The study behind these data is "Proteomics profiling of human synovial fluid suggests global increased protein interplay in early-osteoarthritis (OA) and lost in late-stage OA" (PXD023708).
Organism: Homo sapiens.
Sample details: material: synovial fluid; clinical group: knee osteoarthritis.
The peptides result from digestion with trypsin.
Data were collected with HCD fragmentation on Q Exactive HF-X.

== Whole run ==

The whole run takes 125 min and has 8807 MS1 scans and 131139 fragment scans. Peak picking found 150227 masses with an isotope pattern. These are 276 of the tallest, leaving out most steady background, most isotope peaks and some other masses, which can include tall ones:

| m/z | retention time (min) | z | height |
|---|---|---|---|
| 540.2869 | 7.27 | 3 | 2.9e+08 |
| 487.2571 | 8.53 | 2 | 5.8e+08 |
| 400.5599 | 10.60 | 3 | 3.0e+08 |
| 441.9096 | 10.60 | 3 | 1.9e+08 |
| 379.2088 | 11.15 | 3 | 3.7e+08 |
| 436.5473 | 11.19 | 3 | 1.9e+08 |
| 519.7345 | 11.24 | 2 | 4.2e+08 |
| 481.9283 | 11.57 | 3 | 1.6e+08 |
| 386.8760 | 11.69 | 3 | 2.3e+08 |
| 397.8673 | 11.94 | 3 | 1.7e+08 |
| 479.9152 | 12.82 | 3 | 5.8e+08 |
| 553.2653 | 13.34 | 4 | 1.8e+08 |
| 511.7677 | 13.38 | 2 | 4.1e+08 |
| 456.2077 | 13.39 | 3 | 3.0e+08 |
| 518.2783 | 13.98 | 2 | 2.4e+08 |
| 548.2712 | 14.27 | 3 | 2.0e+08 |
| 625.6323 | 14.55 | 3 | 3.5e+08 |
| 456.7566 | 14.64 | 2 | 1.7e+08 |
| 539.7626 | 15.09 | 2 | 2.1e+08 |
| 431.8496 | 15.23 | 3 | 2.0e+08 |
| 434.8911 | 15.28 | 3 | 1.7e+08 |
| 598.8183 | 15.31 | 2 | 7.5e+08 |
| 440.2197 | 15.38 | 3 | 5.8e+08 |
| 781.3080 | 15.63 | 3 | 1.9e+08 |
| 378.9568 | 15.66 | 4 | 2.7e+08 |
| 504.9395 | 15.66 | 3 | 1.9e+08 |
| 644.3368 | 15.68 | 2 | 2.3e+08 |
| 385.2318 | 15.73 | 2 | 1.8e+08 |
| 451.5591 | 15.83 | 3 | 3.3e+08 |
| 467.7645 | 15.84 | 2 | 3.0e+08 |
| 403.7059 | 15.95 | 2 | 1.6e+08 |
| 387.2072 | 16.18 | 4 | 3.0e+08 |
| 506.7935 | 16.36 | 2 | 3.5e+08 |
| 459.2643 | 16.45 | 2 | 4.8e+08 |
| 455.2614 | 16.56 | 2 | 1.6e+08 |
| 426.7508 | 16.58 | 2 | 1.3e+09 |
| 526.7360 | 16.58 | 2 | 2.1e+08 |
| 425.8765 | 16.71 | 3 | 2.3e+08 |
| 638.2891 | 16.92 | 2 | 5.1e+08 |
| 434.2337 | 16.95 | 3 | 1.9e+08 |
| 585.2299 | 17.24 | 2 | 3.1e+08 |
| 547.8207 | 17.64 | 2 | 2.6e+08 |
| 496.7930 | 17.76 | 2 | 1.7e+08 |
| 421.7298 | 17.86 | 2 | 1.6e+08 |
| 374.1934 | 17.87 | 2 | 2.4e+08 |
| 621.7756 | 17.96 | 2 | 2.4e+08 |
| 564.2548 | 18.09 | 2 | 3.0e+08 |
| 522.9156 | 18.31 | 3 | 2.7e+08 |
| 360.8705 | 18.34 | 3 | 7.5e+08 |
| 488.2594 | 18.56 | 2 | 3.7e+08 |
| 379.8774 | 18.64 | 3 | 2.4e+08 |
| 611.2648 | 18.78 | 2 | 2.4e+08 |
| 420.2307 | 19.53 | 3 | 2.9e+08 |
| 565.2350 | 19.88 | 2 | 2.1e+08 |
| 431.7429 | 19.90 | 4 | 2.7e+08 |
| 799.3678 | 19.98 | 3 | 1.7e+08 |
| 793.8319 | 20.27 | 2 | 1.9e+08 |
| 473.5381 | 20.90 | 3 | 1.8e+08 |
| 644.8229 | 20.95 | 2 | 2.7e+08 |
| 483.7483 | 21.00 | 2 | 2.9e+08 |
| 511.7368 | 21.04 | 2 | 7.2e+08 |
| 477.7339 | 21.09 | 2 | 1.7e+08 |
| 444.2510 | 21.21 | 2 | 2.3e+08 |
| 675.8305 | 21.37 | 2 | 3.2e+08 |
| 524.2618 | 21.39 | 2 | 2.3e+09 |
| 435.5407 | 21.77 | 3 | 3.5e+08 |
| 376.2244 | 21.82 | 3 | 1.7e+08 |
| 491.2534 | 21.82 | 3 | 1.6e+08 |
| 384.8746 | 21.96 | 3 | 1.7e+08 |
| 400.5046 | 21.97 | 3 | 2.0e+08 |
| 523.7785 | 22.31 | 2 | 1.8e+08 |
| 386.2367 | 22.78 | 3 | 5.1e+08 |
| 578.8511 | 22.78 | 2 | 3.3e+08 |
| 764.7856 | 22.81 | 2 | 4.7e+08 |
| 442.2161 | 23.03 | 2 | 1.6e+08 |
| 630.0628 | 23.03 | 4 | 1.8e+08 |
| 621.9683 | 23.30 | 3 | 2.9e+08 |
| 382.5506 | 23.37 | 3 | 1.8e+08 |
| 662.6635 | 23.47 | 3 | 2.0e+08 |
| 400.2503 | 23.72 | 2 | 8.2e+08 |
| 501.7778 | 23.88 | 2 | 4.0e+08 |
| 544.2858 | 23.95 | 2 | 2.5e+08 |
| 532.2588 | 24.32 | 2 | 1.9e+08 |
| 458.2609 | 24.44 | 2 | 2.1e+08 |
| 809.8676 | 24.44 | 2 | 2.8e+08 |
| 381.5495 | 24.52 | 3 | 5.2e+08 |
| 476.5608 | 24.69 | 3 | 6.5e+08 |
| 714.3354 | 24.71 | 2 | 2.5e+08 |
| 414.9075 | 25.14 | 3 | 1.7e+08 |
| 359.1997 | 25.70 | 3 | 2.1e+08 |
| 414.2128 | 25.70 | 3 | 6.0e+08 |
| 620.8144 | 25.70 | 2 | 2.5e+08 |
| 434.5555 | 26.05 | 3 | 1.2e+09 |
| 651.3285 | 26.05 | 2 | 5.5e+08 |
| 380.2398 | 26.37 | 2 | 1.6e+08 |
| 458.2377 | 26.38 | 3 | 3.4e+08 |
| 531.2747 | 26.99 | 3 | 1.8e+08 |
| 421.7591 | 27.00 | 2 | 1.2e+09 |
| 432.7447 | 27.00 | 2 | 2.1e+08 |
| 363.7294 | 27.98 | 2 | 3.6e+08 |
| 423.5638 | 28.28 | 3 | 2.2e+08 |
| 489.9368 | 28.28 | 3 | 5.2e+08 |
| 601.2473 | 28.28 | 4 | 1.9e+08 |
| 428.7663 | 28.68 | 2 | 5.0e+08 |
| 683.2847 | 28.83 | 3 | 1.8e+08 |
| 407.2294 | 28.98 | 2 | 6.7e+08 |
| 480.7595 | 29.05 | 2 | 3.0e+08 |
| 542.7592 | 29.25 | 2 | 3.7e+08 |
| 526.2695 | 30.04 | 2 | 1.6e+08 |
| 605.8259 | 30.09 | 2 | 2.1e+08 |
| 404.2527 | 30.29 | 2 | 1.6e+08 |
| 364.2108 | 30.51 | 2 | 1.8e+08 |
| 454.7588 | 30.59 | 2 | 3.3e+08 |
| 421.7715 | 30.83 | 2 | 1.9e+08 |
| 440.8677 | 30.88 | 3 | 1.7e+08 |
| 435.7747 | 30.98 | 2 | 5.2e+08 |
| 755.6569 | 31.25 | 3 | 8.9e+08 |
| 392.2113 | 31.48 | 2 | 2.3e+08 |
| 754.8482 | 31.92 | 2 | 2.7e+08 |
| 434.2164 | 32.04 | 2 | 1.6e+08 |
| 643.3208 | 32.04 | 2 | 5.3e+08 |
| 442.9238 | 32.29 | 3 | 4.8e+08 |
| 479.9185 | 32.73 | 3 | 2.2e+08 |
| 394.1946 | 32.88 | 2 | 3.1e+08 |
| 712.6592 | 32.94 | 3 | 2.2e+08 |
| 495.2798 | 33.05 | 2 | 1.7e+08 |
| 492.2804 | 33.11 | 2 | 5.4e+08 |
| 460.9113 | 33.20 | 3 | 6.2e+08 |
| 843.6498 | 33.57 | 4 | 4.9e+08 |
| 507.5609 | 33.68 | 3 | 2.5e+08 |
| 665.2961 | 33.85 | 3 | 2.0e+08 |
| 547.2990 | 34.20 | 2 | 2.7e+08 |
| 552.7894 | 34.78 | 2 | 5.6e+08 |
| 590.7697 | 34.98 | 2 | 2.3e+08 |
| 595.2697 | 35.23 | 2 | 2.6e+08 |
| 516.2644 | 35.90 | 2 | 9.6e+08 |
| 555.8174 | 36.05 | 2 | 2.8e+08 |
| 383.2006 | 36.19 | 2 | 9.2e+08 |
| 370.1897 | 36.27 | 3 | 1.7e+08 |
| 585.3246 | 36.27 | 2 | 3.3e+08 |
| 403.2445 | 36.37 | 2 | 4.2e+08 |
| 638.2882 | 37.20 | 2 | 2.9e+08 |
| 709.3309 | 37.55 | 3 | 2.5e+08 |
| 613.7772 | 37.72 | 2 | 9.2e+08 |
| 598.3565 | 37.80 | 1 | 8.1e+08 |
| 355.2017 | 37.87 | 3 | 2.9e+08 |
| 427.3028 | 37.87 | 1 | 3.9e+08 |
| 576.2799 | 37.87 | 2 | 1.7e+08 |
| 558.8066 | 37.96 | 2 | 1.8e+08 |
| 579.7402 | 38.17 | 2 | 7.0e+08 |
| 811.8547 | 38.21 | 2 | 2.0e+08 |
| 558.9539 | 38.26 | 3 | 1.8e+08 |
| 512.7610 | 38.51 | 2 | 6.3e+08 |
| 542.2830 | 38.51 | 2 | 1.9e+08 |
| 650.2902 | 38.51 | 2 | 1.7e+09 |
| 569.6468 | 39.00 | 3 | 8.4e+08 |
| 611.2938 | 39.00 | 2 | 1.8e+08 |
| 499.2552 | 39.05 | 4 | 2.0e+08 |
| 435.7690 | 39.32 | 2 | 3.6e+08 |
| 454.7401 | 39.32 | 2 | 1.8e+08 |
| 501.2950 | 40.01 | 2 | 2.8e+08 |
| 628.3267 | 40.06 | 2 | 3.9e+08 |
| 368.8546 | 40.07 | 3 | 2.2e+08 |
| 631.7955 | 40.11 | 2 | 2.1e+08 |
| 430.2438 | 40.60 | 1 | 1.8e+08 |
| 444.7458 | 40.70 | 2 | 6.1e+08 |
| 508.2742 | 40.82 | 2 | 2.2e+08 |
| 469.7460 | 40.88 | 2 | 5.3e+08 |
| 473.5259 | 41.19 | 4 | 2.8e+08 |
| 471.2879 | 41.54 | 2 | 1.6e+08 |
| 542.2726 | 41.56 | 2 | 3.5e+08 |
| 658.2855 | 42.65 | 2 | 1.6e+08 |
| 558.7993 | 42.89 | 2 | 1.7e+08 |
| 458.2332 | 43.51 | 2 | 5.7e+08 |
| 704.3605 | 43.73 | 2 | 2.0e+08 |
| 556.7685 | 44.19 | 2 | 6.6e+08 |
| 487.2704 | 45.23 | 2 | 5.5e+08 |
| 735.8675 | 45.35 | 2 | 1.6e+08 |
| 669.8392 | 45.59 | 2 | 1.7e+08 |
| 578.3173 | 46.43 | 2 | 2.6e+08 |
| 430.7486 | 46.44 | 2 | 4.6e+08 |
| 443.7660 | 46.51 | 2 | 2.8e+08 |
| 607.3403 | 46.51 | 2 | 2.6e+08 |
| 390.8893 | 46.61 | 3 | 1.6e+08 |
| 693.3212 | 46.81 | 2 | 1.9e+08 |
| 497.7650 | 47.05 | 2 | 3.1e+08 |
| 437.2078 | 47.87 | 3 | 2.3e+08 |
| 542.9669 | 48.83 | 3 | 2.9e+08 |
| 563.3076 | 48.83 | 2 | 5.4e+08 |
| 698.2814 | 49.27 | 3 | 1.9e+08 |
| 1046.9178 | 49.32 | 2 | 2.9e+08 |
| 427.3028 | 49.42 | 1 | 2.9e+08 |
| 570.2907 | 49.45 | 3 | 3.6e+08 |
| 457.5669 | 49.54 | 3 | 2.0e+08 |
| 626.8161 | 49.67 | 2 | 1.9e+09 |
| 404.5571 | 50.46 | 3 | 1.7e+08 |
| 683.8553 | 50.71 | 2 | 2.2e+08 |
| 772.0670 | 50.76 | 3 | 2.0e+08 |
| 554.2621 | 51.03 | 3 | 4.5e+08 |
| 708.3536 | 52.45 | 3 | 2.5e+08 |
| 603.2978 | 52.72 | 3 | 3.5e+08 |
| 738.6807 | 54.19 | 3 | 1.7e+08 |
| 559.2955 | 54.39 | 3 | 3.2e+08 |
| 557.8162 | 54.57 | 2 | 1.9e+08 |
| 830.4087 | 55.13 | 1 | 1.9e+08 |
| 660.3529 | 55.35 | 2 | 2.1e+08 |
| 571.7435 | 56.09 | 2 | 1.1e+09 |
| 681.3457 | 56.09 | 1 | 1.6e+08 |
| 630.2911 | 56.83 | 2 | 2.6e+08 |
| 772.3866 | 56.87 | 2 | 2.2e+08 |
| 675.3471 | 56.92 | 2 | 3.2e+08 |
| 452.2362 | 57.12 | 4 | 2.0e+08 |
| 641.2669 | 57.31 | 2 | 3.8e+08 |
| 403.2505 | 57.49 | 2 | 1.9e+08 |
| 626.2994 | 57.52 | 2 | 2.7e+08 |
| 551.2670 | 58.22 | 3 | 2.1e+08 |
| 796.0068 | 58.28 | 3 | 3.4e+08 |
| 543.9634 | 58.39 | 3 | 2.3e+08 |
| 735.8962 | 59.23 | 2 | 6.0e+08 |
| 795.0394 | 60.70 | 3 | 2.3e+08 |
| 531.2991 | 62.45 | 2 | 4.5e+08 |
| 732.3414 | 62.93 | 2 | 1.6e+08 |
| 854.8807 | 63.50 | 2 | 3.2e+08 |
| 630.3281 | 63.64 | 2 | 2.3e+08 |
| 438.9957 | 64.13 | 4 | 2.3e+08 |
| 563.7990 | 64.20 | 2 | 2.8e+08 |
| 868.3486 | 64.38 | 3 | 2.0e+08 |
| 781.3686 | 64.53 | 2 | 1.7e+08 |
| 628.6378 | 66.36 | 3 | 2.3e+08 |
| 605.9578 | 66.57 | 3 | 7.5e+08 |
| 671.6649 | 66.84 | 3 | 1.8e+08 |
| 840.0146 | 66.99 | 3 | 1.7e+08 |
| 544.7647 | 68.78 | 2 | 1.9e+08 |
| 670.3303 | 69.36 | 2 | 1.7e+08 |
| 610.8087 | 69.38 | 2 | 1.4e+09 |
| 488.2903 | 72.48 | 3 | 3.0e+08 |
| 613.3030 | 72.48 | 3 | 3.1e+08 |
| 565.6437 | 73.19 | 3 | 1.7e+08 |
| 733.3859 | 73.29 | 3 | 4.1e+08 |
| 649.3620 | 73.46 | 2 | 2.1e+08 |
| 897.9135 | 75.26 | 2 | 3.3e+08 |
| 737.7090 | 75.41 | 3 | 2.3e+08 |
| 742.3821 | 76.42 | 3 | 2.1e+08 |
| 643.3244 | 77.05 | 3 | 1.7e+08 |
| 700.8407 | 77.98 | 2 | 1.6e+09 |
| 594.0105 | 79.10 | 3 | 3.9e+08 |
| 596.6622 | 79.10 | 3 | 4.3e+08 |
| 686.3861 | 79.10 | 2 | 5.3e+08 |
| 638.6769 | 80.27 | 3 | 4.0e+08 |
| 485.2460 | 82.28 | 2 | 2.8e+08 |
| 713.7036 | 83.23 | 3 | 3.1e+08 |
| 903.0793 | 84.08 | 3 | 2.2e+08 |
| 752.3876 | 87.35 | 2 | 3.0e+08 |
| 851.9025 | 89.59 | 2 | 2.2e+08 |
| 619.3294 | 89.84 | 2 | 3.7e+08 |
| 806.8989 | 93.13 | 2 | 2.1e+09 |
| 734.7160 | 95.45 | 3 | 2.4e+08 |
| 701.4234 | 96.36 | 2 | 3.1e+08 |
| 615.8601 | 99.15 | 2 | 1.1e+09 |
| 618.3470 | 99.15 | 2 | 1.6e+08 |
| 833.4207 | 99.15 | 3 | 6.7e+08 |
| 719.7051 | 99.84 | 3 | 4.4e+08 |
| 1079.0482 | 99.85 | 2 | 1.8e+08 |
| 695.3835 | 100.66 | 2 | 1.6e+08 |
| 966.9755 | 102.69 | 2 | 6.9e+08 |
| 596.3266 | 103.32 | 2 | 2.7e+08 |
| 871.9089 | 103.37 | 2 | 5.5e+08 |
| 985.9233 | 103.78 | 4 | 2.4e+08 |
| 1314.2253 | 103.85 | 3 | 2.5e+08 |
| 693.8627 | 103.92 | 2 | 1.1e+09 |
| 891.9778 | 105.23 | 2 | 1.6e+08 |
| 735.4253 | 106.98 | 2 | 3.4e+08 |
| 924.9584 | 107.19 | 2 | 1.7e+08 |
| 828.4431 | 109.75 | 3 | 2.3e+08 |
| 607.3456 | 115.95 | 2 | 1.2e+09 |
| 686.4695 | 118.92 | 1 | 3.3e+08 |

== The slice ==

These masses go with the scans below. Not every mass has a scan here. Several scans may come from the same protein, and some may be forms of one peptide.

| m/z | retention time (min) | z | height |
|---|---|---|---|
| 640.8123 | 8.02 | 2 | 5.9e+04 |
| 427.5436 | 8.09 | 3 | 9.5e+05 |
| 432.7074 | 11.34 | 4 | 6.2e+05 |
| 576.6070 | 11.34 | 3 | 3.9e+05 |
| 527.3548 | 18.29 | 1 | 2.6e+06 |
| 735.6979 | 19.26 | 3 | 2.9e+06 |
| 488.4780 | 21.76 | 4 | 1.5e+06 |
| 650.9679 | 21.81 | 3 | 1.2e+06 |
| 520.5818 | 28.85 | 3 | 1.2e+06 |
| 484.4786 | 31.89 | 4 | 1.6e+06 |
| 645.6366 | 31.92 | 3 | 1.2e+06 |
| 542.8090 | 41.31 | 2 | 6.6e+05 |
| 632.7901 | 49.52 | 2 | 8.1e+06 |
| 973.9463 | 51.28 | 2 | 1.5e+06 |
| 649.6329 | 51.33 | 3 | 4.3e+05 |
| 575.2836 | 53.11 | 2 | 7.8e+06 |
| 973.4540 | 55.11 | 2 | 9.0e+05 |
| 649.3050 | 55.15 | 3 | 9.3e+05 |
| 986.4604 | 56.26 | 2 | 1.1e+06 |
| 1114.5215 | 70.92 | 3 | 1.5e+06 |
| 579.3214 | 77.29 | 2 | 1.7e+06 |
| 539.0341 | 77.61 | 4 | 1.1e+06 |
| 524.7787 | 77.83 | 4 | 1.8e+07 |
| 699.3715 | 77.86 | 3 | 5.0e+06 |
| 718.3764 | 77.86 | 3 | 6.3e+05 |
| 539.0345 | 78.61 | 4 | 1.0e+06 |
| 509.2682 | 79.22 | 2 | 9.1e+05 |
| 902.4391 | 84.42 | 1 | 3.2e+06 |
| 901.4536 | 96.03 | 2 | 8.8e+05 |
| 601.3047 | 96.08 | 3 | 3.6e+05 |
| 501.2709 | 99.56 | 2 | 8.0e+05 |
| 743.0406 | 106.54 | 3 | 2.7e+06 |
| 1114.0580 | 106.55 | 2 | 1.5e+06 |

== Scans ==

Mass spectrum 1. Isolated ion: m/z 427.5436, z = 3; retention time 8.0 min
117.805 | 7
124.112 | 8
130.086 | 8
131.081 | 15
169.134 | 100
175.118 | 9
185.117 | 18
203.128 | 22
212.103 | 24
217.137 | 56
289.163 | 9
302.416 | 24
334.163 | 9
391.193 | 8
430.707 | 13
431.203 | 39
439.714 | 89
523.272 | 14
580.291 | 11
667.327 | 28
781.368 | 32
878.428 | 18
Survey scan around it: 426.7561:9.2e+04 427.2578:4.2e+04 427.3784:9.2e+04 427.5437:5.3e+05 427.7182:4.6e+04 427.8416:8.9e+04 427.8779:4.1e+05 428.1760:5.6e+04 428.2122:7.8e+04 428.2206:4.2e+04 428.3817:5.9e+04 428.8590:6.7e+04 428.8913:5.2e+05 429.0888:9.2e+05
Possible sequences:
1. LMSAPNSGPHNR 99%
Protein: N-acetylmuramoyl-L-alanine amidase (PGLYRP2, Q96PD5)
Annotated peaks: 175.118 is y1; 212.103 is internal-PN; 217.137 is a2; 289.163 is y2; 334.163 is y6^2; 391.193 is y7^2; 430.707 is y8-18^2; 431.203 is y8-17^2; 439.714 is y8^2; 523.272 is y4; 580.291 is y5; 667.327 is y6; 781.368 is y7; 878.428 is y8

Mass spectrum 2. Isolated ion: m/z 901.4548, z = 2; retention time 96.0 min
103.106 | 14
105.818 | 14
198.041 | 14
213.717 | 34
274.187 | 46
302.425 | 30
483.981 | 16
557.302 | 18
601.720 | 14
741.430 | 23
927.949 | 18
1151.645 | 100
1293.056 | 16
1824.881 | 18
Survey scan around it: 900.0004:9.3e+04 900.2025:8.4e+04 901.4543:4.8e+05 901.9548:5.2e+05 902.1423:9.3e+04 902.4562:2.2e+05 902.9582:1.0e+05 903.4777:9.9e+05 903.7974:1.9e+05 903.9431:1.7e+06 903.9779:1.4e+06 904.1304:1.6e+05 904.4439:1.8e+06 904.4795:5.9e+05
Possible sequences:
1. ETGDTFPDVVAIAPDVR 90%
Protein: N-acetylmuramoyl-L-alanine amidase (PGLYRP2, Q96PD5)
Annotated peaks: 274.187 is y2; 557.302 is y5; 741.430 is y7; 1151.645 is y11

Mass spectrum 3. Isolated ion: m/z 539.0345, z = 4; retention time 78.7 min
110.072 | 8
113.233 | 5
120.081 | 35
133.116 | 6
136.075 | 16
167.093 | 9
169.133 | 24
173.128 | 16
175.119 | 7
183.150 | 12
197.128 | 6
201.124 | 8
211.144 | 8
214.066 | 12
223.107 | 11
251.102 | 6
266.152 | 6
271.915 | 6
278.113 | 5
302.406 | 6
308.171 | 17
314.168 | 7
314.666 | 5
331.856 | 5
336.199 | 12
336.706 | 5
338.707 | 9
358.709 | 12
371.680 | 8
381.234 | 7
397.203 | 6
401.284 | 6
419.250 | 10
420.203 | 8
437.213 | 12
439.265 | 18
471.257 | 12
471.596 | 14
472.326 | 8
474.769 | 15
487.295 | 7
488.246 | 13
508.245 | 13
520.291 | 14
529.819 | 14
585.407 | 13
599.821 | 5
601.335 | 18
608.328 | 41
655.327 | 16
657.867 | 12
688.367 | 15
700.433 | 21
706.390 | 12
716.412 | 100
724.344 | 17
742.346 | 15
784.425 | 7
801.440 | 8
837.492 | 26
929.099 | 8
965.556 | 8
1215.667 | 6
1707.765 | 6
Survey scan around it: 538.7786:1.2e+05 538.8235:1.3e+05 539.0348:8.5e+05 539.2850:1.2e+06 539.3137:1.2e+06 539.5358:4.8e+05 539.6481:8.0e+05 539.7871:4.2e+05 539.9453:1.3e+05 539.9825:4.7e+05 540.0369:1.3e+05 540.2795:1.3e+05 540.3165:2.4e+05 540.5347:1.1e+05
Possible sequences:
1. LH(+57.02)EAFSPVSYQHDLALLR 60%
2. (+57.02)-LHEAFSPVSYQHDLALLR 15%
3. another sequence or form 25%
The doubt is over which residue is modified.
Protein: Coagulation factor XII (F12, P00748), if the peptide is right
Annotated peaks, taking the likeliest candidate: 110.072 is H immonium; 120.081 is F immonium; 136.075 is Y immonium; 169.133 is internal-PV-28; 175.119 is y1; 197.128 is internal-PV; 223.107 is internal-SY-28; 251.102 is internal-SY; 308.171 is b2; 371.680 is b6^2; 401.284 is y3; 419.250 is y7^2; 420.203 is b7^2; 437.213 is b3; 471.257 is y12^3; 471.596 is y12^3 isotope; 472.326 is y4; 474.769 is y8-17^2; 508.245 is b4; 585.407 is y5; 599.821 is y10-17^2; 608.328 is y10^2; 655.327 is b5; 657.867 is y11^2; 700.433 is y6; 706.390 is y12^2; 724.344 is b6-18; 742.346 is b6; 837.492 is y7; 965.556 is y8; 1215.667 is y10

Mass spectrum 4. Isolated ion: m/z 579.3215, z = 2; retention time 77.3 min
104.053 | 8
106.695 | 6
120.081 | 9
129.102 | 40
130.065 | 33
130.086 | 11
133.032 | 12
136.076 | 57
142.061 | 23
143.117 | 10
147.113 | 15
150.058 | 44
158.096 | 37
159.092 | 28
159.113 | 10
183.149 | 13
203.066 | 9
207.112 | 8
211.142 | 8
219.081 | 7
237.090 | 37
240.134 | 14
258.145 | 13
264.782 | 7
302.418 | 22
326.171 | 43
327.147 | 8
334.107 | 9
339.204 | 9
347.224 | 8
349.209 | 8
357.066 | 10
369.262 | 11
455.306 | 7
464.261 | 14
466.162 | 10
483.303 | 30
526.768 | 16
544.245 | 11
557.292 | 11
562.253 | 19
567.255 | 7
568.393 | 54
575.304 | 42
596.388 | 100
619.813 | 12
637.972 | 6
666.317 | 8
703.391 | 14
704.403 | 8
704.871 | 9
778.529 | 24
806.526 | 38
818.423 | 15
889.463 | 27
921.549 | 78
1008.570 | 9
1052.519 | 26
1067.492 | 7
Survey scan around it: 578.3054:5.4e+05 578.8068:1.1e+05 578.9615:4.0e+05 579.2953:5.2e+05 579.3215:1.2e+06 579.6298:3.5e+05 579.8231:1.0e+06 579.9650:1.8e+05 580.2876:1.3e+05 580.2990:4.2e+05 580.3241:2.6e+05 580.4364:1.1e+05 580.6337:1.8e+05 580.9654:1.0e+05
Possible sequences:
1. RVINLPLDSM 99%
Protein: N-acetylmuramoyl-L-alanine amidase (PGLYRP2, Q96PD5)
Annotated peaks: 104.053 is M immonium; 150.058 is y1; 219.081 is y2-18; 237.090 is y2; 326.171 is internal-PLD; 334.107 is y3-18; 347.224 is b6^2; 369.262 is b3; 455.306 is a4; 483.303 is b4; 544.245 is y5-18; 562.253 is y5; 568.393 is a5; 596.388 is b5; 778.529 is a7; 806.526 is b7; 921.549 is b8

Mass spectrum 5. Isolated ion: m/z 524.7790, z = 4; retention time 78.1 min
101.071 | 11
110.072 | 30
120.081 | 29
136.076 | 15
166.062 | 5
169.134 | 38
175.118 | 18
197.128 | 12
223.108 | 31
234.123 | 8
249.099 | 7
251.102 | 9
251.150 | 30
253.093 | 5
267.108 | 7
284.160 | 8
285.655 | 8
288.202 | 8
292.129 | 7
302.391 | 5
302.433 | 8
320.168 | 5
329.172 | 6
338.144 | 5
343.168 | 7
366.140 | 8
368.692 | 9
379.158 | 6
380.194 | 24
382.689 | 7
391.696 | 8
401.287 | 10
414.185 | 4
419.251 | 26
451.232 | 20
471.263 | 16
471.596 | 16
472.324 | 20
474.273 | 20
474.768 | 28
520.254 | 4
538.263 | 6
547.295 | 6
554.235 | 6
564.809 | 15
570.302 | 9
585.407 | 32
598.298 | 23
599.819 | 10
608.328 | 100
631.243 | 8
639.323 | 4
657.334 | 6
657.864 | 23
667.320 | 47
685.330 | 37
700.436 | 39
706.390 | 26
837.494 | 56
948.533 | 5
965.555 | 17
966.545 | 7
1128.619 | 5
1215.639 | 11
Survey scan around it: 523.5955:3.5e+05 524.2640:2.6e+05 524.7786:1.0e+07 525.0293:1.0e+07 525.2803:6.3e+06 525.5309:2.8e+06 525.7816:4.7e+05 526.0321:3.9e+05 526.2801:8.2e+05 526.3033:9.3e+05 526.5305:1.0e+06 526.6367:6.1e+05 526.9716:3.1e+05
Possible sequences:
1. LHEAFSPVSYQHDLALLR 99%
Protein: Coagulation factor XII (F12, P00748)
Annotated peaks: 101.071 is Q immonium; 110.072 is H immonium; 120.081 is F immonium; 136.076 is Y immonium; 169.134 is internal-PV-28; 175.118 is y1; 197.128 is internal-PV; 223.108 is internal-SY-28; 249.099 is internal-HE-18; 251.102 is internal-SY; 251.150 is b2; 253.093 is internal-HD; 267.108 is internal-HE; 284.160 is internal-SPV; 288.202 is y2; 292.129 is internal-YQ; 338.144 is internal-HEA; 343.168 is b6^2; 380.194 is b3; 382.689 is b7-18^2; 391.696 is b7^2; 401.287 is y3; 419.251 is y7^2; 451.232 is b4; 471.263 is y12^3; 471.596 is y12^3 isotope; 472.324 is y4; 474.273 is y8-18^2; 474.768 is y8-17^2; 564.809 is y9^2; 570.302 is a5; 585.407 is y5; 598.298 is b5; 599.819 is y10-17^2; 608.328 is y10^2; 657.334 is a6; 657.864 is y11^2; 667.320 is b6-18; 685.330 is b6; 700.436 is y6; 706.390 is y12^2; 837.494 is y7; 948.533 is y8-17; 965.555 is y8; 1128.619 is y9; 1215.639 is y10

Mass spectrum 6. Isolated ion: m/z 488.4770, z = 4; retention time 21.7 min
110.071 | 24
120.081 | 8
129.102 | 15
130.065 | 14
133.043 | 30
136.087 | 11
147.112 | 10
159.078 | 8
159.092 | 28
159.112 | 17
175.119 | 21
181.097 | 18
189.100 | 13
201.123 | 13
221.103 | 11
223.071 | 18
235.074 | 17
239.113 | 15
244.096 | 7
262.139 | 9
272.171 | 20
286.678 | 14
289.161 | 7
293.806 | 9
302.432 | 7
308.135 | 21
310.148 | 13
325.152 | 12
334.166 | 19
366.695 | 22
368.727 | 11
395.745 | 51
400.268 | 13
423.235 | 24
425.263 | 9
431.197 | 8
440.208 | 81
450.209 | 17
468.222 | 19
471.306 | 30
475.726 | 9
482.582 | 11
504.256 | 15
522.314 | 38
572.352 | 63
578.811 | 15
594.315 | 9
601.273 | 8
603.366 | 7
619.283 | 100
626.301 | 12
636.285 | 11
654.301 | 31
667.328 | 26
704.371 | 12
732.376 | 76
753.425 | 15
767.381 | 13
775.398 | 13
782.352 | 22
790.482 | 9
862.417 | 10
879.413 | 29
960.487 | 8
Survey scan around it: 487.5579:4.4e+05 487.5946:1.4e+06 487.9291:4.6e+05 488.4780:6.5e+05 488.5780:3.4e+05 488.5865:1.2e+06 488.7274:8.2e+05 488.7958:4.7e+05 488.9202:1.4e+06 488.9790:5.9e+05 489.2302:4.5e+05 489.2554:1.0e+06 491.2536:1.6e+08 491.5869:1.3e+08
Compared with scan 1, this peptide measures about 670.27 Da heavier. Shared peaks include that scan's y1, y2, y6 and y6^2.
Possible sequences:
1. HTASAWLM(+15.99)SAPN(+0.98)SGPHNR 99%
Protein: N-acetylmuramoyl-L-alanine amidase (PGLYRP2, Q96PD5)
Annotated peaks: 110.071 is H immonium; 159.092 is W immonium; 175.119 is y1; 221.103 is b2-18; 239.113 is b2; 262.139 is y4^2; 289.161 is y2; 293.806 is y8^3; 310.148 is b3; 334.166 is y6^2; 431.197 is y8-18^2; 440.208 is y8^2; 450.209 is b5-18; 468.222 is b5; 475.726 is y9^2; 626.301 is a6; 636.285 is b6-18; 654.301 is b6; 667.328 is y6; 767.381 is b7; 782.352 is y7; 879.413 is y8

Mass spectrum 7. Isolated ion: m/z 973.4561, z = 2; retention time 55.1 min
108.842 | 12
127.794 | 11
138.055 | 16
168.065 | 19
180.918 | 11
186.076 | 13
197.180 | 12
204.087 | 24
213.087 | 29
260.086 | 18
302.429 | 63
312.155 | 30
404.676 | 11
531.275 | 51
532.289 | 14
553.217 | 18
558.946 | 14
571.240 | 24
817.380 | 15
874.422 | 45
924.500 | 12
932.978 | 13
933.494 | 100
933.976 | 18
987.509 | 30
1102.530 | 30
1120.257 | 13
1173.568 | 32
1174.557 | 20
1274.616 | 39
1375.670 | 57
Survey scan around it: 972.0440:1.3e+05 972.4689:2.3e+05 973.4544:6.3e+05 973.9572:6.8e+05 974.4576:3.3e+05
Possible sequences:
1. DGSPDVTTADIGANTPDATK 90%
Protein: N-acetylmuramoyl-L-alanine amidase (PGLYRP2, Q96PD5)
Annotated peaks: 213.087 is internal-PD; 260.086 is b3; 312.155 is internal-PDV; 531.275 is y5; 553.217 is b6-18; 571.240 is b6; 874.422 is y9; 987.509 is y10; 1102.530 is y11; 1173.568 is y12; 1274.616 is y13; 1375.670 is y14

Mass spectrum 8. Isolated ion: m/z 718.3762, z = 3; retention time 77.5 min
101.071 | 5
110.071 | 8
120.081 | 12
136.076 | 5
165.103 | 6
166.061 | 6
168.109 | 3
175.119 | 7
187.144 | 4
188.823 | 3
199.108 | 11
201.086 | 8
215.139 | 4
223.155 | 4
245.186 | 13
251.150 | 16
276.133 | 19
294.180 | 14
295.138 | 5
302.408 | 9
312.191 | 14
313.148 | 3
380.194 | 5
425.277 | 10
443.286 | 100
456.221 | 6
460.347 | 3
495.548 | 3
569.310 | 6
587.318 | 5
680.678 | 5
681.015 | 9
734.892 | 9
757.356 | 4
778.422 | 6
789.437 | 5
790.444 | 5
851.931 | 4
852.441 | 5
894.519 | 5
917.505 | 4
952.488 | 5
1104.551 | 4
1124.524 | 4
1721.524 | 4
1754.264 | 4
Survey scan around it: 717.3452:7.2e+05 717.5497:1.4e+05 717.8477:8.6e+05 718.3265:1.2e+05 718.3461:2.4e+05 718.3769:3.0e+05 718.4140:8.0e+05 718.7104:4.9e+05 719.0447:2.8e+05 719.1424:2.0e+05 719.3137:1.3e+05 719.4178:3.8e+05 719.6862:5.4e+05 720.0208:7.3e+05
Possible sequences:
1. LHEAFSPVSYQH(+57.02)DLALLR 35%
2. another sequence or form 65%
Protein: Coagulation factor XII (F12, P00748), if the peptide is right
Annotated peaks: 101.071 is Q immonium; 110.071 is H immonium; 120.081 is F immonium; 136.076 is Y immonium; 175.119 is y1; 223.155 is a2; 251.150 is b2; 380.194 is b3; 734.892 is y12^2; 778.422 is y13^2; 894.519 is y7

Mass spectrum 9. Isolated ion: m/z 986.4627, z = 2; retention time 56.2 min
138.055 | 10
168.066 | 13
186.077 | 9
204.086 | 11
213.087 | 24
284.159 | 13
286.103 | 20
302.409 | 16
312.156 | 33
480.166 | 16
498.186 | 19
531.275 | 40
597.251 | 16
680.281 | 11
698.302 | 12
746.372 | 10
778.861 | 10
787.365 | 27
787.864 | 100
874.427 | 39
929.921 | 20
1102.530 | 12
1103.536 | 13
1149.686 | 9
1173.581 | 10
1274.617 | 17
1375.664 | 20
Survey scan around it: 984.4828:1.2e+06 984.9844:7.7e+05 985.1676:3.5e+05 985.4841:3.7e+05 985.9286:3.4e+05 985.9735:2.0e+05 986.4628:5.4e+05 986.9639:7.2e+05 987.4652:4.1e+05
Possible sequences:
1. (+26.02)-DGSPDVTTADIGANTPDATK 35%
2. another sequence or form 65%
Protein: N-acetylmuramoyl-L-alanine amidase (PGLYRP2, Q96PD5), if the peptide is right
Annotated peaks: 213.087 is internal-PD; 286.103 is b3; 312.156 is internal-PDV; 480.166 is b5-18; 498.186 is b5; 531.275 is y5; 597.251 is b6; 680.281 is b7-18; 698.302 is b7; 746.372 is y7; 874.427 is y9; 1102.530 is y11; 1103.536 is y11 isotope; 1173.581 is y12; 1274.617 is y13; 1375.664 is y14

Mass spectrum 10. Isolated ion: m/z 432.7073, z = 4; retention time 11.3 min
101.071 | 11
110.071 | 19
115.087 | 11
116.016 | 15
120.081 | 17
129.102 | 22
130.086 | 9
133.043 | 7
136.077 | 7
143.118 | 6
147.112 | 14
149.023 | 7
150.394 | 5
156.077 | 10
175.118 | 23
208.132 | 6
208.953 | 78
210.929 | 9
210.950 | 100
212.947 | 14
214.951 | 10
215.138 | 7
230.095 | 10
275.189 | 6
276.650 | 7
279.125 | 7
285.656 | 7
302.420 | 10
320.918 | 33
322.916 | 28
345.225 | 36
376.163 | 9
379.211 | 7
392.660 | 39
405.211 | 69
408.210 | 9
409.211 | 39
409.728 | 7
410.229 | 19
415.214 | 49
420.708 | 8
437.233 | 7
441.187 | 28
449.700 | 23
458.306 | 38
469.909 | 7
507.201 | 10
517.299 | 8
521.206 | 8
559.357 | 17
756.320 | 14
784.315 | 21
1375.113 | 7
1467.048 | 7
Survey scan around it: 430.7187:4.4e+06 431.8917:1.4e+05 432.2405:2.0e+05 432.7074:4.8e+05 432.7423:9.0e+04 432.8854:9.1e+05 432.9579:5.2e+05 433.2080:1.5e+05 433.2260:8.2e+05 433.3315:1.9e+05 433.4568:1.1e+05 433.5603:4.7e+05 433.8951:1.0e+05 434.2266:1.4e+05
Possible sequences:
1. RNHSC(+57.02)EPC(+57.02)QTLAVR 99%
Protein: Coagulation factor XII (F12, P00748)
Annotated peaks: 101.071 is Q immonium; 110.071 is H immonium; 133.043 is C(cam) immonium; 175.118 is y1; 345.225 is y3; 392.660 is b6^2; 408.210 is b3; 415.214 is y7-18^2; 441.187 is b7^2; 458.306 is y4; 521.206 is b8^2; 559.357 is y5; 756.320 is a6; 784.315 is b6

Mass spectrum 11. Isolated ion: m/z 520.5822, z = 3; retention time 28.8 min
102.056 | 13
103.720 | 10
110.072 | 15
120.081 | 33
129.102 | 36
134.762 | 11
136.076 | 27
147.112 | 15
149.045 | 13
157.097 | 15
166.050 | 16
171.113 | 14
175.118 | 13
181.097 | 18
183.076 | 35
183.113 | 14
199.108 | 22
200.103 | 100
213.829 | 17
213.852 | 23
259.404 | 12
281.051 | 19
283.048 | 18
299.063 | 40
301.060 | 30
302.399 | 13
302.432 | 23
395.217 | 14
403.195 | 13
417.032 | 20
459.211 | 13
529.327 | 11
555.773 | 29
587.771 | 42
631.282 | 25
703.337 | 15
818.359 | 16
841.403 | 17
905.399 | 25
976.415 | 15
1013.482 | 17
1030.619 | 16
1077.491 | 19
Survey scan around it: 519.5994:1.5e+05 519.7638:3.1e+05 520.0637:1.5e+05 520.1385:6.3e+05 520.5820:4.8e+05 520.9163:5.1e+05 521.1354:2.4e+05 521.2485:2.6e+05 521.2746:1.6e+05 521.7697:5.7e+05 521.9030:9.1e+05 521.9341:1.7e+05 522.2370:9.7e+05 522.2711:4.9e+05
Possible sequences:
1. AQVSPTASDMLHM(+15.99)R 98%
Protein: Peptidase inhibitor 16 (PI16, Q6UXB8)
Annotated peaks: 110.072 is H immonium; 175.118 is y1; 183.076 is b2-17; 200.103 is b2; 395.217 is y3-64; 459.211 is y3; 555.773 is y10-64^2; 587.771 is y10^2; 631.282 is y11^2; 703.337 is y5; 818.359 is y6; 905.399 is y7; 976.415 is y8; 1013.482 is y9-64; 1077.491 is y9

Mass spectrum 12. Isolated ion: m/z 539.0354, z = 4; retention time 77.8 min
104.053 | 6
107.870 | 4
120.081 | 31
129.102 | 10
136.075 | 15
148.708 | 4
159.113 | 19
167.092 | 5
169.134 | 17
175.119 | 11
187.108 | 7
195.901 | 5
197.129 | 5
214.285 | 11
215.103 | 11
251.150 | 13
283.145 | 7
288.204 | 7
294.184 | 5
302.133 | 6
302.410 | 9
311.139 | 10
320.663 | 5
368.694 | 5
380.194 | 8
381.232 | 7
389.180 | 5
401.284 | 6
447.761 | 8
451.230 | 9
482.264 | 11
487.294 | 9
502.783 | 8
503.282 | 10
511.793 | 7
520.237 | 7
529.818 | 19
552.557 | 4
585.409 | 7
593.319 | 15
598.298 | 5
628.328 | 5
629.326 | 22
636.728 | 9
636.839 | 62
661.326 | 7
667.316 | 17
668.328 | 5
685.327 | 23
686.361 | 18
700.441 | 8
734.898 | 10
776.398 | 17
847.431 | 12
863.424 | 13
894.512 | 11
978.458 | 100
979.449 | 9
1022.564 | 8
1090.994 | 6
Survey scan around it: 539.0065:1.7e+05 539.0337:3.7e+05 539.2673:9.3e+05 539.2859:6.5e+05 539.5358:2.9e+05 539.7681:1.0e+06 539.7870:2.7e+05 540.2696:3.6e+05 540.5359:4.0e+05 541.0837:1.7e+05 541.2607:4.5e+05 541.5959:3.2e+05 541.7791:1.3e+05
Compared with scan 5, this peptide measures about 57.03 Da heavier. The peaks in common include scan 5's b4, b5, b6, y1, y2, y3, y5 and y6. Moved by the same mass, divided by the ion's charge: that scan's y7 to 894.512, y7^2 to 447.761, y8 to 1022.564, y9^2 to 593.319, y10^2 to 636.839.
Possible sequences:
1. LHEAFSPVSYQH(+57.02)DLALLR 90%
Protein: Coagulation factor XII (F12, P00748)
Annotated peaks: 120.081 is F immonium; 136.075 is Y immonium; 159.113 is internal-VS-28; 169.134 is internal-PV-28; 175.119 is y1; 187.108 is internal-VS; 197.129 is internal-PV; 251.150 is b2; 288.204 is y2; 380.194 is b3; 401.284 is y3; 447.761 is y7^2; 451.230 is b4; 502.783 is y8-18^2; 503.282 is y8-17^2; 511.793 is y8^2; 585.409 is y5; 593.319 is y9^2; 598.298 is b5; 628.328 is y10-17^2; 636.839 is y10^2; 667.316 is b6-18; 685.327 is b6; 686.361 is y11^2; 700.441 is y6; 734.898 is y12^2; 863.424 is b8-18; 894.512 is y7; 1022.564 is y8

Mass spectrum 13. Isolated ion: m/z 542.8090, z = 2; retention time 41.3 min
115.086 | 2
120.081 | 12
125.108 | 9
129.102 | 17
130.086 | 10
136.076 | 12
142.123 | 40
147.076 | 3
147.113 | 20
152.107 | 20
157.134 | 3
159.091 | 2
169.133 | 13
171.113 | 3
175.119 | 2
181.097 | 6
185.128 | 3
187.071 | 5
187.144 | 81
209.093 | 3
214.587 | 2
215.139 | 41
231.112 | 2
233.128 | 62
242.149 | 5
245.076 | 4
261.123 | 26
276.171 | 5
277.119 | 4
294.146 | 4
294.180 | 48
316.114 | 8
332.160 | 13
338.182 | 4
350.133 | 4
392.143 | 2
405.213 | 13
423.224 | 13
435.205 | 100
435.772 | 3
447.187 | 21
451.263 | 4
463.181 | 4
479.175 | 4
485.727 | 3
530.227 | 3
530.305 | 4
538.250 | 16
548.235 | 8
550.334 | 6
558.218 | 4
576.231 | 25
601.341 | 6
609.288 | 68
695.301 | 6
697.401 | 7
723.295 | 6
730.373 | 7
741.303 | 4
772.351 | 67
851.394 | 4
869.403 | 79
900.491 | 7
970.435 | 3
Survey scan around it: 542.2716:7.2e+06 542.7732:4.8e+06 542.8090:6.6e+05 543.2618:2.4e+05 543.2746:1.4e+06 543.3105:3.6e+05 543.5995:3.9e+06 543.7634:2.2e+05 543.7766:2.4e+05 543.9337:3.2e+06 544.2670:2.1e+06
Possible sequences:
1. LAGLEAGLQGR 65%
2. another sequence or form 35%
Protein: N-acetylmuramoyl-L-alanine amidase (PGLYRP2, Q96PD5), if the peptide is right
Annotated peaks: 157.134 is a2; 175.119 is y1; 185.128 is b2; 242.149 is b3; 530.305 is y5; 601.341 is y6; 900.491 is y9

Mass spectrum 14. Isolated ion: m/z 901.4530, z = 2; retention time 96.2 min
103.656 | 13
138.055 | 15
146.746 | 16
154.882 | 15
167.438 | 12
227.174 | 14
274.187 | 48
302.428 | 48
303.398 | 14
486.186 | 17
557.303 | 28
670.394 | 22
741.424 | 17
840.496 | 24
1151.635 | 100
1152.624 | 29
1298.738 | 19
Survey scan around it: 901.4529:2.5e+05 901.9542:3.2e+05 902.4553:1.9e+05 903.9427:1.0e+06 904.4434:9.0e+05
Same precursor as scan 2 and at about the same time. Shared peaks include that scan's y2, y5, y7 and y11.
Possible sequences:
1. ETGDTFPDVVAIAPDVR 90%
Protein: N-acetylmuramoyl-L-alanine amidase (PGLYRP2, Q96PD5)
Annotated peaks: 274.187 is y2; 486.186 is b5-18; 557.303 is y5; 670.394 is y6; 741.424 is y7; 840.496 is y8; 1151.635 is y11

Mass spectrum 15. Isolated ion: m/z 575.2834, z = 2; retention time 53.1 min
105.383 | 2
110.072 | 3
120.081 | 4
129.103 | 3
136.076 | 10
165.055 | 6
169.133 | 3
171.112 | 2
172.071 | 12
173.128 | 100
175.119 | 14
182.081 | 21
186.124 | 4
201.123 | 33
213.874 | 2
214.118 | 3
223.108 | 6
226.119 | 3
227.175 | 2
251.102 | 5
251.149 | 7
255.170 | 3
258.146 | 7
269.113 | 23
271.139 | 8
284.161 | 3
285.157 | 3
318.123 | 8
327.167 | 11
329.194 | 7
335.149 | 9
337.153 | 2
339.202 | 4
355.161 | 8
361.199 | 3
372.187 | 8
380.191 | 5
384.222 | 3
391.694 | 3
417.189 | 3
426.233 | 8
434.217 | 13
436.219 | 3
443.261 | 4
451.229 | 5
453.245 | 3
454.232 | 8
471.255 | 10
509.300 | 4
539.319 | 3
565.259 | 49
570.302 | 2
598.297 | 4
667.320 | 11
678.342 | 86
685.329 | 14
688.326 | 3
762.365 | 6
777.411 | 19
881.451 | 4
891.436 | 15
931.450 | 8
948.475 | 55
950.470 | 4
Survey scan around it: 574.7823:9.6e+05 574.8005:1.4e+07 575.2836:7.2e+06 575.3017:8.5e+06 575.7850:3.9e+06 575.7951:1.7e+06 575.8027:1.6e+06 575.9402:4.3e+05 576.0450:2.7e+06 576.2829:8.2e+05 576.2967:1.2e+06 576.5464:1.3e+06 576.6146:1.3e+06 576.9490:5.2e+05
Against scan 5, this peptide measures about 946.53 Da lighter. Shared peaks include that scan's b2, b3, b4, b5, b6 and b7^2. Shifted by that mass: that scan's y9 to 182.081 (y1 here), y10 to 269.113 (y2 here).
Possible sequences:
1. LHEAFSPVSY 99%
Protein: Coagulation factor XII (F12, P00748)
Annotated peaks: 110.072 is H immonium; 120.081 is F immonium; 136.076 is Y immonium; 182.081 is y1; 251.102 is y2-18; 251.149 is b2; 269.113 is y2; 380.191 is b3; 391.694 is b7^2; 451.229 is b4; 570.302 is a5; 598.297 is b5; 667.320 is b6-18; 685.329 is b6; 881.451 is b8; 950.470 is b9-18

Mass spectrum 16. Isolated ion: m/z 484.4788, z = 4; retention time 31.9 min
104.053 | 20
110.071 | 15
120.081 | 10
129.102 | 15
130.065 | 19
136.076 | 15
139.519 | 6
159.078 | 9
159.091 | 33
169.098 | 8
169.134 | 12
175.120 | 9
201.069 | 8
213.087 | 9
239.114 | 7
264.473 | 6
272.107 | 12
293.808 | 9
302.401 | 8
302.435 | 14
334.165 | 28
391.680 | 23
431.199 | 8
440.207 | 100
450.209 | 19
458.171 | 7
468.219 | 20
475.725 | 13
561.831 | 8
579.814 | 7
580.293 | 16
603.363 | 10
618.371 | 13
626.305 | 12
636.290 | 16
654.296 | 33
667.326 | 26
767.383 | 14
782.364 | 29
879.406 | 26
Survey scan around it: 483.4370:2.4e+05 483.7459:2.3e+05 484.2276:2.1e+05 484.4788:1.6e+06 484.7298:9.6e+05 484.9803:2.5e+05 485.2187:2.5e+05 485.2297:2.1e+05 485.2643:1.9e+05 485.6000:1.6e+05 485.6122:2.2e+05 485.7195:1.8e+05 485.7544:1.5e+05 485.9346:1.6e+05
Compared with scan 6, the neutral mass is about 15.99 Da lighter. Recurring here: that scan's b7, y1, y6, y6^2, y8, y8^2, y8^3 and y9^2.
Possible sequences:
1. HTASAWLMSAPN(+0.98)SGPHNR 99%
Protein: N-acetylmuramoyl-L-alanine amidase (PGLYRP2, Q96PD5)
Annotated peaks: 104.053 is M immonium; 110.071 is H immonium; 159.078 is internal-AS; 159.091 is W immonium; 169.098 is internal-AP; 175.120 is y1; 213.087 is internal-PN(+0.98); 239.114 is b2; 293.808 is y8^3; 334.165 is y6^2; 391.680 is y7^2; 431.199 is y8-18^2; 440.207 is y8^2; 450.209 is b5-18; 468.219 is b5; 475.725 is y9^2; 580.293 is y5; 626.305 is a6; 636.290 is b6-18; 654.296 is b6; 667.326 is y6; 767.383 is b7; 879.406 is y8

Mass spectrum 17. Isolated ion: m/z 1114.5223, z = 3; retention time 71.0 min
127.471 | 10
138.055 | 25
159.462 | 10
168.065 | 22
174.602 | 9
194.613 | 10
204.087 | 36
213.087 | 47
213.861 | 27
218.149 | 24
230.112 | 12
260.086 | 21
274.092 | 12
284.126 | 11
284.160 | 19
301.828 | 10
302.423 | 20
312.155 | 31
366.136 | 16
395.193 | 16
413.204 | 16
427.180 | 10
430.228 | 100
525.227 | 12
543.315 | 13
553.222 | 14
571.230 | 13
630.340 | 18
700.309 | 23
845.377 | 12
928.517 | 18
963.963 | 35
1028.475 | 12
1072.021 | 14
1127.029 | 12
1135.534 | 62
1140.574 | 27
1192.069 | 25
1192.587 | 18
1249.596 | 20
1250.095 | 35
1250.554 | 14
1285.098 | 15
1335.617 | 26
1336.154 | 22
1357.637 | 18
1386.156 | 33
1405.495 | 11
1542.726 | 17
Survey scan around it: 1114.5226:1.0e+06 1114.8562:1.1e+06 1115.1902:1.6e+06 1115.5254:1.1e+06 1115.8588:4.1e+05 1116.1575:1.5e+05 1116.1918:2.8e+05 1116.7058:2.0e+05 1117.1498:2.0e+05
Possible sequences:
1. DGSPDVTTADIGANTPDATK(+57.02)GC(+57.02)PDVQASLPDAK 40%
2. another sequence or form 60%
Protein: N-acetylmuramoyl-L-alanine amidase (PGLYRP2, Q96PD5), if the peptide is right
Annotated peaks: 213.087 is internal-PD; 218.149 is y2; 260.086 is b3; 312.155 is internal-PDV; 413.204 is y4-17; 430.228 is y4; 543.315 is y5; 553.222 is b6-18; 571.230 is b6; 630.340 is y6; 928.517 is y9; 963.963 is y18^2; 1127.029 is y22-17^2; 1135.534 is y22^2; 1140.574 is y11; 1192.069 is y23^2; 1249.596 is y24^2; 1250.095 is y24^2 isotope; 1285.098 is y25^2; 1335.617 is y26^2; 1357.637 is y13; 1386.156 is y27^2

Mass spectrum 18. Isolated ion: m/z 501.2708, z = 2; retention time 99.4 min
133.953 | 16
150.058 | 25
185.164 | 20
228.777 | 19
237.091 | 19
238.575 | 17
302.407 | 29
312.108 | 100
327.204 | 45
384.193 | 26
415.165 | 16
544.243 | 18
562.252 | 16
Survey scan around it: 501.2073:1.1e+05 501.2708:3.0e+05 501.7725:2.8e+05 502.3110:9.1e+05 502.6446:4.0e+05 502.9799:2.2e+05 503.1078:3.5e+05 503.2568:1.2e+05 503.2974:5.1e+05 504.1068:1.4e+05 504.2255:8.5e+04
Against scan 4, the neutral mass is about 156.10 Da lighter. Recurring here: that scan's y1, y2 and y5. Shifted by that mass: scan 4's b4 to 327.204 (b3 here).
Possible sequences:
1. VINLPLDSM 99%
Protein: N-acetylmuramoyl-L-alanine amidase (PGLYRP2, Q96PD5)
Annotated peaks: 150.058 is y1; 185.164 is a2; 237.091 is y2; 327.204 is b3; 544.243 is y5-18; 562.252 is y5

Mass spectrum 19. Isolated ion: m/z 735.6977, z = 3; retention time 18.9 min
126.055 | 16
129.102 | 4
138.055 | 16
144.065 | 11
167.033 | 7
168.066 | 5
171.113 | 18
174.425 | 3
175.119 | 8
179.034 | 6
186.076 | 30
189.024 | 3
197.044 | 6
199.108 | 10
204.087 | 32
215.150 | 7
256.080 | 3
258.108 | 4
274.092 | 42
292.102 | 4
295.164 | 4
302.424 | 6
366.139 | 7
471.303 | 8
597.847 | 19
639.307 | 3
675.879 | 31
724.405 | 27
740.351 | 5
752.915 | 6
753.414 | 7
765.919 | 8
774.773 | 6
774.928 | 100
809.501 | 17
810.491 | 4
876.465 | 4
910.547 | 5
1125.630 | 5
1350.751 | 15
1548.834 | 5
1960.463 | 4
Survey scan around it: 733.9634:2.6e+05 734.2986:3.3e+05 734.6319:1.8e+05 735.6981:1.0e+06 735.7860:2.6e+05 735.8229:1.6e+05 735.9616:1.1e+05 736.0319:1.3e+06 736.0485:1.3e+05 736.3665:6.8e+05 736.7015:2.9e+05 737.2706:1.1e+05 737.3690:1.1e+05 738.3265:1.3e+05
Possible sequences:
1. TPPQSQTPGALPAKR + O-linked sugar of composition HexNAc1Hex1NeuAc1 (+656.228 Da) (site open) 90%
Protein: Coagulation factor XII (F12, P00748)
Annotated peaks: 138.055 is HexNAc fragment; 144.065 is HexNAc fragment; 168.066 is HexNAc-2H2O; 171.113 is a2; 175.119 is y1; 186.076 is HexNAc-H2O; 199.108 is b2; 204.087 is HexNAc; 274.092 is NeuAc-H2O; 292.102 is NeuAc; 366.139 is HexHexNAc; 471.303 is y4; 639.307 is b6; 675.879 is y13^2; 724.405 is y14^2; 740.351 is b7; 774.928 is Y0^2; 809.501 is y8; 876.465 is Y1^2; 910.547 is y9; 1125.630 is y11; 1350.751 is y13; 1548.834 is Y0

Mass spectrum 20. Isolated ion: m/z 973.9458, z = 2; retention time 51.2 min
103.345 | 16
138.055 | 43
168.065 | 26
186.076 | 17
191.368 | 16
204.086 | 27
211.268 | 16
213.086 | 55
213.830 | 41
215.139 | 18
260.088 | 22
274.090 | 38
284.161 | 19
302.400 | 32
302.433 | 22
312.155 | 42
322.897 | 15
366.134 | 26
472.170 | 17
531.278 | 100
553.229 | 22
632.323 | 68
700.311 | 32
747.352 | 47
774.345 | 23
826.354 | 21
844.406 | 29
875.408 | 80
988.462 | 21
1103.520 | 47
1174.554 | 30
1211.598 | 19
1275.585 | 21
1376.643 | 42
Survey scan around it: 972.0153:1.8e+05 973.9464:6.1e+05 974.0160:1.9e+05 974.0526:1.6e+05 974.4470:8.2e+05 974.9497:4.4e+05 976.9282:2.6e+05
Against scan 7, this peptide measures about 0.98 Da heavier. Shared peaks include that scan's b3 and y5. Shifted by that mass: that scan's y9 to 875.408, y11 to 1103.520, y12 to 1174.554, y13 to 1275.585, y14 to 1376.643.
Possible sequences:
1. DGSPDVTTADIGAN(+0.98)TPDATK 99%
Protein: N-acetylmuramoyl-L-alanine amidase (PGLYRP2, Q96PD5)
Annotated peaks: 213.086 is internal-PD; 260.088 is b3; 312.155 is internal-PDV; 472.170 is b5; 531.278 is y5; 553.229 is b6-18; 632.323 is y6; 747.352 is y7; 826.354 is b9-18; 844.406 is y17^2; 875.408 is y9; 1103.520 is y11; 1174.554 is y12; 1275.585 is y13; 1376.643 is y14

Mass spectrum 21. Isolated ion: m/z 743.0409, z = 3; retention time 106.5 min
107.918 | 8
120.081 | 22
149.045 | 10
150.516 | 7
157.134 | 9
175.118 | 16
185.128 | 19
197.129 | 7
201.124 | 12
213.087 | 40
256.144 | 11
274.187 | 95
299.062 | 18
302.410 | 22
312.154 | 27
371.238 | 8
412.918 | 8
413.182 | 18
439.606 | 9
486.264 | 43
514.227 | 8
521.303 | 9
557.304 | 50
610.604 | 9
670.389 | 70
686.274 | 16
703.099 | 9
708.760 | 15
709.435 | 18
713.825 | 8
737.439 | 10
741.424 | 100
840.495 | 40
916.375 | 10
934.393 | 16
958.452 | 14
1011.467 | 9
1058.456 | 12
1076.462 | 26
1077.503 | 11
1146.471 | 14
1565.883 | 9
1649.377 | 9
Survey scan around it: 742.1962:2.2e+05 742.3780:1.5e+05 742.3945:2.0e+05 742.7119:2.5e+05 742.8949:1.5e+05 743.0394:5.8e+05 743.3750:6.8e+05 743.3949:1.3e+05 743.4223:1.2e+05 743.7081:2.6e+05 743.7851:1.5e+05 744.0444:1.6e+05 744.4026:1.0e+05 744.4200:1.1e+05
Compared with scan 2, the neutral mass is about 425.21 Da heavier. The peaks in common include that scan's y2, y5 and y7.
Possible sequences:
1. AAPWETGDTFPDVVAIAPDVR 90%
Protein: N-acetylmuramoyl-L-alanine amidase (PGLYRP2, Q96PD5)
Annotated peaks: 120.081 is F immonium; 157.134 is internal-AI-28; 175.118 is y1; 185.128 is internal-AI; 213.087 is internal-PD; 274.187 is y2; 312.154 is internal-PDV; 413.182 is internal-PWE; 486.264 is y4; 514.227 is internal-PWET; 557.304 is y5; 670.389 is y6; 686.274 is internal-PWETGD; 741.424 is y7; 840.495 is y8; 1058.456 is b10-18; 1076.462 is b10

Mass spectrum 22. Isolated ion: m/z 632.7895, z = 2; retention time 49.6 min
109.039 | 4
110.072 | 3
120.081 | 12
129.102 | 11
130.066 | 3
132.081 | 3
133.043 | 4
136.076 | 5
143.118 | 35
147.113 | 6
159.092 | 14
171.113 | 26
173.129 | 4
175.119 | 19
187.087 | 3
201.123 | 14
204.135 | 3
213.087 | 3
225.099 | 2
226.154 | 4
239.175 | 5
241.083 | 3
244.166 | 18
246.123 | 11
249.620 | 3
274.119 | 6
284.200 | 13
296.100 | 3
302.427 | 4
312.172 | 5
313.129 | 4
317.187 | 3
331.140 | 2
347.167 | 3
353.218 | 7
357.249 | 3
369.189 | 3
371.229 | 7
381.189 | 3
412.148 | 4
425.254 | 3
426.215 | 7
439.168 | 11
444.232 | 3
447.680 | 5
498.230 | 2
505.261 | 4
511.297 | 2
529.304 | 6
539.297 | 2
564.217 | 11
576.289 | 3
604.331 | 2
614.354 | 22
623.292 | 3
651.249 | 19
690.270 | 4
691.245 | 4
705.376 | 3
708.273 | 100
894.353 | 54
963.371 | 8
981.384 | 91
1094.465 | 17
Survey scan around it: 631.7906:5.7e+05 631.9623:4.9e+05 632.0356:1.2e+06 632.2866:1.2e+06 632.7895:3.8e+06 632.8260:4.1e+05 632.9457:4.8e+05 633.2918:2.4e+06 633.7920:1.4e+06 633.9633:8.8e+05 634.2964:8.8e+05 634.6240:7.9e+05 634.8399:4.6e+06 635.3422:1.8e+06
Possible sequences:
1. GIISWGSGC(+57.02)GDR 99%
Protein: Coagulation factor XII (F12, P00748)
Annotated peaks: 133.043 is C(cam) immonium; 143.118 is a2; 159.092 is W immonium; 171.113 is b2; 173.129 is internal-IS-28; 175.119 is y1; 201.123 is internal-IS; 246.123 is internal-SW-28; 274.119 is internal-SW; 284.200 is b3; 313.129 is internal-SWG-18; 331.140 is internal-SWG; 347.167 is y3; 353.218 is b4-18; 371.229 is b4; 439.168 is y8-17^2; 447.680 is y8^2; 539.297 is b5-18; 564.217 is y5; 651.249 is y6; 691.245 is y7-17; 708.273 is y7; 894.353 is y8; 963.371 is y9-18; 981.384 is y9; 1094.465 is y10

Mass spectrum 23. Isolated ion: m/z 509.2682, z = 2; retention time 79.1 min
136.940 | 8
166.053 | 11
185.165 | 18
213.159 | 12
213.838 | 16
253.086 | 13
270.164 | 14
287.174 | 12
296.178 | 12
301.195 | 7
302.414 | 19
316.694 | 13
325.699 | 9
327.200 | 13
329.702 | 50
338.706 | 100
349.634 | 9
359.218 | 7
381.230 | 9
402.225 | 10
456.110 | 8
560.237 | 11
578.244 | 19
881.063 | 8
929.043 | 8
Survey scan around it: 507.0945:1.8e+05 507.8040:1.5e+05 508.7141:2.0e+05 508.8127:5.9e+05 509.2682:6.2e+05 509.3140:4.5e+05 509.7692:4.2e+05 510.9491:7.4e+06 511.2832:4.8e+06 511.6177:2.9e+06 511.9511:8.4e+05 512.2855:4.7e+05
Against scan 18, the neutral mass is about 15.99 Da heavier. The peaks in common include scan 18's b3. Shifted by that mass: scan 18's y1 to 166.053, y2 to 253.086, y5 to 578.244.
Possible sequences:
1. VINLPLDSM(+15.99) 99%
Protein: N-acetylmuramoyl-L-alanine amidase (PGLYRP2, Q96PD5)
Annotated peaks: 166.053 is y1; 185.165 is a2; 213.159 is b2; 253.086 is y2; 327.200 is b3; 560.237 is y5-18; 578.244 is y5

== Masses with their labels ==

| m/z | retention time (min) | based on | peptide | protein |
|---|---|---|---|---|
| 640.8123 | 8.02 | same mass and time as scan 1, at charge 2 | LMSAPNSGPHNR | PGLYRP2 |
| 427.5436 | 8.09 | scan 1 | LMSAPNSGPHNR | PGLYRP2 |
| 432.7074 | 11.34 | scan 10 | RNHSC(+57.02)EPC(+57.02)QTLAVR | F12 |
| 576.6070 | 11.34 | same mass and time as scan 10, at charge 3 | RNHSC(+57.02)EPC(+57.02)QTLAVR | F12 |
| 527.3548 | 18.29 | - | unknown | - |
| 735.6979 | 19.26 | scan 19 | TPPQSQTPGALPAKR plus O-linked sugar of composition HexNAc1Hex1NeuAc1 (+656.228 Da), site not determined | F12 |
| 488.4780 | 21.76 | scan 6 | HTASAWLM(+15.99)SAPN(+0.98)SGPHNR | PGLYRP2 |
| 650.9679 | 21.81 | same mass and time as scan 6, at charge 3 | HTASAWLM(+15.99)SAPN(+0.98)SGPHNR | PGLYRP2 |
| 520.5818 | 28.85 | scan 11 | AQVSPTASDMLHM(+15.99)R | PI16 |
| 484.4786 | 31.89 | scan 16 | HTASAWLMSAPN(+0.98)SGPHNR | PGLYRP2 |
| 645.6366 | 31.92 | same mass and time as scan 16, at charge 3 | HTASAWLMSAPN(+0.98)SGPHNR | PGLYRP2 |
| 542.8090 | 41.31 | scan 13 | LAGLEAGLQGR (uncertain) | PGLYRP2, if the peptide is right |
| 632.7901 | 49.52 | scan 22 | GIISWGSGC(+57.02)GDR | F12 |
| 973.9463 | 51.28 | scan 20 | DGSPDVTTADIGAN(+0.98)TPDATK | PGLYRP2 |
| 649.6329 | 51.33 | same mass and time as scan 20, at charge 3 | DGSPDVTTADIGAN(+0.98)TPDATK | PGLYRP2 |
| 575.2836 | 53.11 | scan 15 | LHEAFSPVSY | F12 |
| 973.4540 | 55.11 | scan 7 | DGSPDVTTADIGANTPDATK | PGLYRP2 |
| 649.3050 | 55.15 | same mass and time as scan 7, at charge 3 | DGSPDVTTADIGANTPDATK | PGLYRP2 |
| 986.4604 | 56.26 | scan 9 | (+26.02)-DGSPDVTTADIGANTPDATK (only a guess) | PGLYRP2, if the peptide is right |
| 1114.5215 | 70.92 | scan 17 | DGSPDVTTADIGANTPDATK(+57.02)GC(+57.02)PDVQASLPDAK (only a guess) | PGLYRP2, if the peptide is right |
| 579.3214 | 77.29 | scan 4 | RVINLPLDSM | PGLYRP2 |
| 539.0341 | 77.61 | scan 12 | LHEAFSPVSYQH(+57.02)DLALLR | F12 |
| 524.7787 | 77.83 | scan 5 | LHEAFSPVSYQHDLALLR | F12 |
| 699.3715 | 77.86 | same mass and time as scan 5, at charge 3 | LHEAFSPVSYQHDLALLR | F12 |
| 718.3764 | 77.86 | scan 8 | LHEAFSPVSYQH(+57.02)DLALLR (only a guess) | F12, if the peptide is right |
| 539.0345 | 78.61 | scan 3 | LH(+57.02)EAFSPVSYQHDLALLR (uncertain) | F12, if the peptide is right |
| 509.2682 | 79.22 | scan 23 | VINLPLDSM(+15.99) | PGLYRP2 |
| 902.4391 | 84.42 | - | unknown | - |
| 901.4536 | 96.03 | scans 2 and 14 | ETGDTFPDVVAIAPDVR | PGLYRP2 |
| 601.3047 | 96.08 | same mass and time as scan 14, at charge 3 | ETGDTFPDVVAIAPDVR | PGLYRP2 |
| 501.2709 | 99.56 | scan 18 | VINLPLDSM | PGLYRP2 |
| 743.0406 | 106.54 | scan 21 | AAPWETGDTFPDVVAIAPDVR | PGLYRP2 |
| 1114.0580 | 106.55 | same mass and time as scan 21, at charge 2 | AAPWETGDTFPDVVAIAPDVR | PGLYRP2 |

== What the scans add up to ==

- Scans 1, 2, 4, 6, 7, 14, 16, 18, 20, 21 and 23: 7 peptides of N-acetylmuramoyl-L-alanine amidase (PGLYRP2, Q96PD5). These scans cover residues 48-65, 136-166 and 175-194 of its 576 residues. Scans 9, 13 and 17 may belong here too.
- Scans 5, 10, 12, 15, 19 and 22: 5 peptides of Coagulation factor XII (F12, P00748). These scans cover residues 331-345, 432-445, 449-466 and 582-593 of its 615 residues. Scans 3 and 8 may belong here too.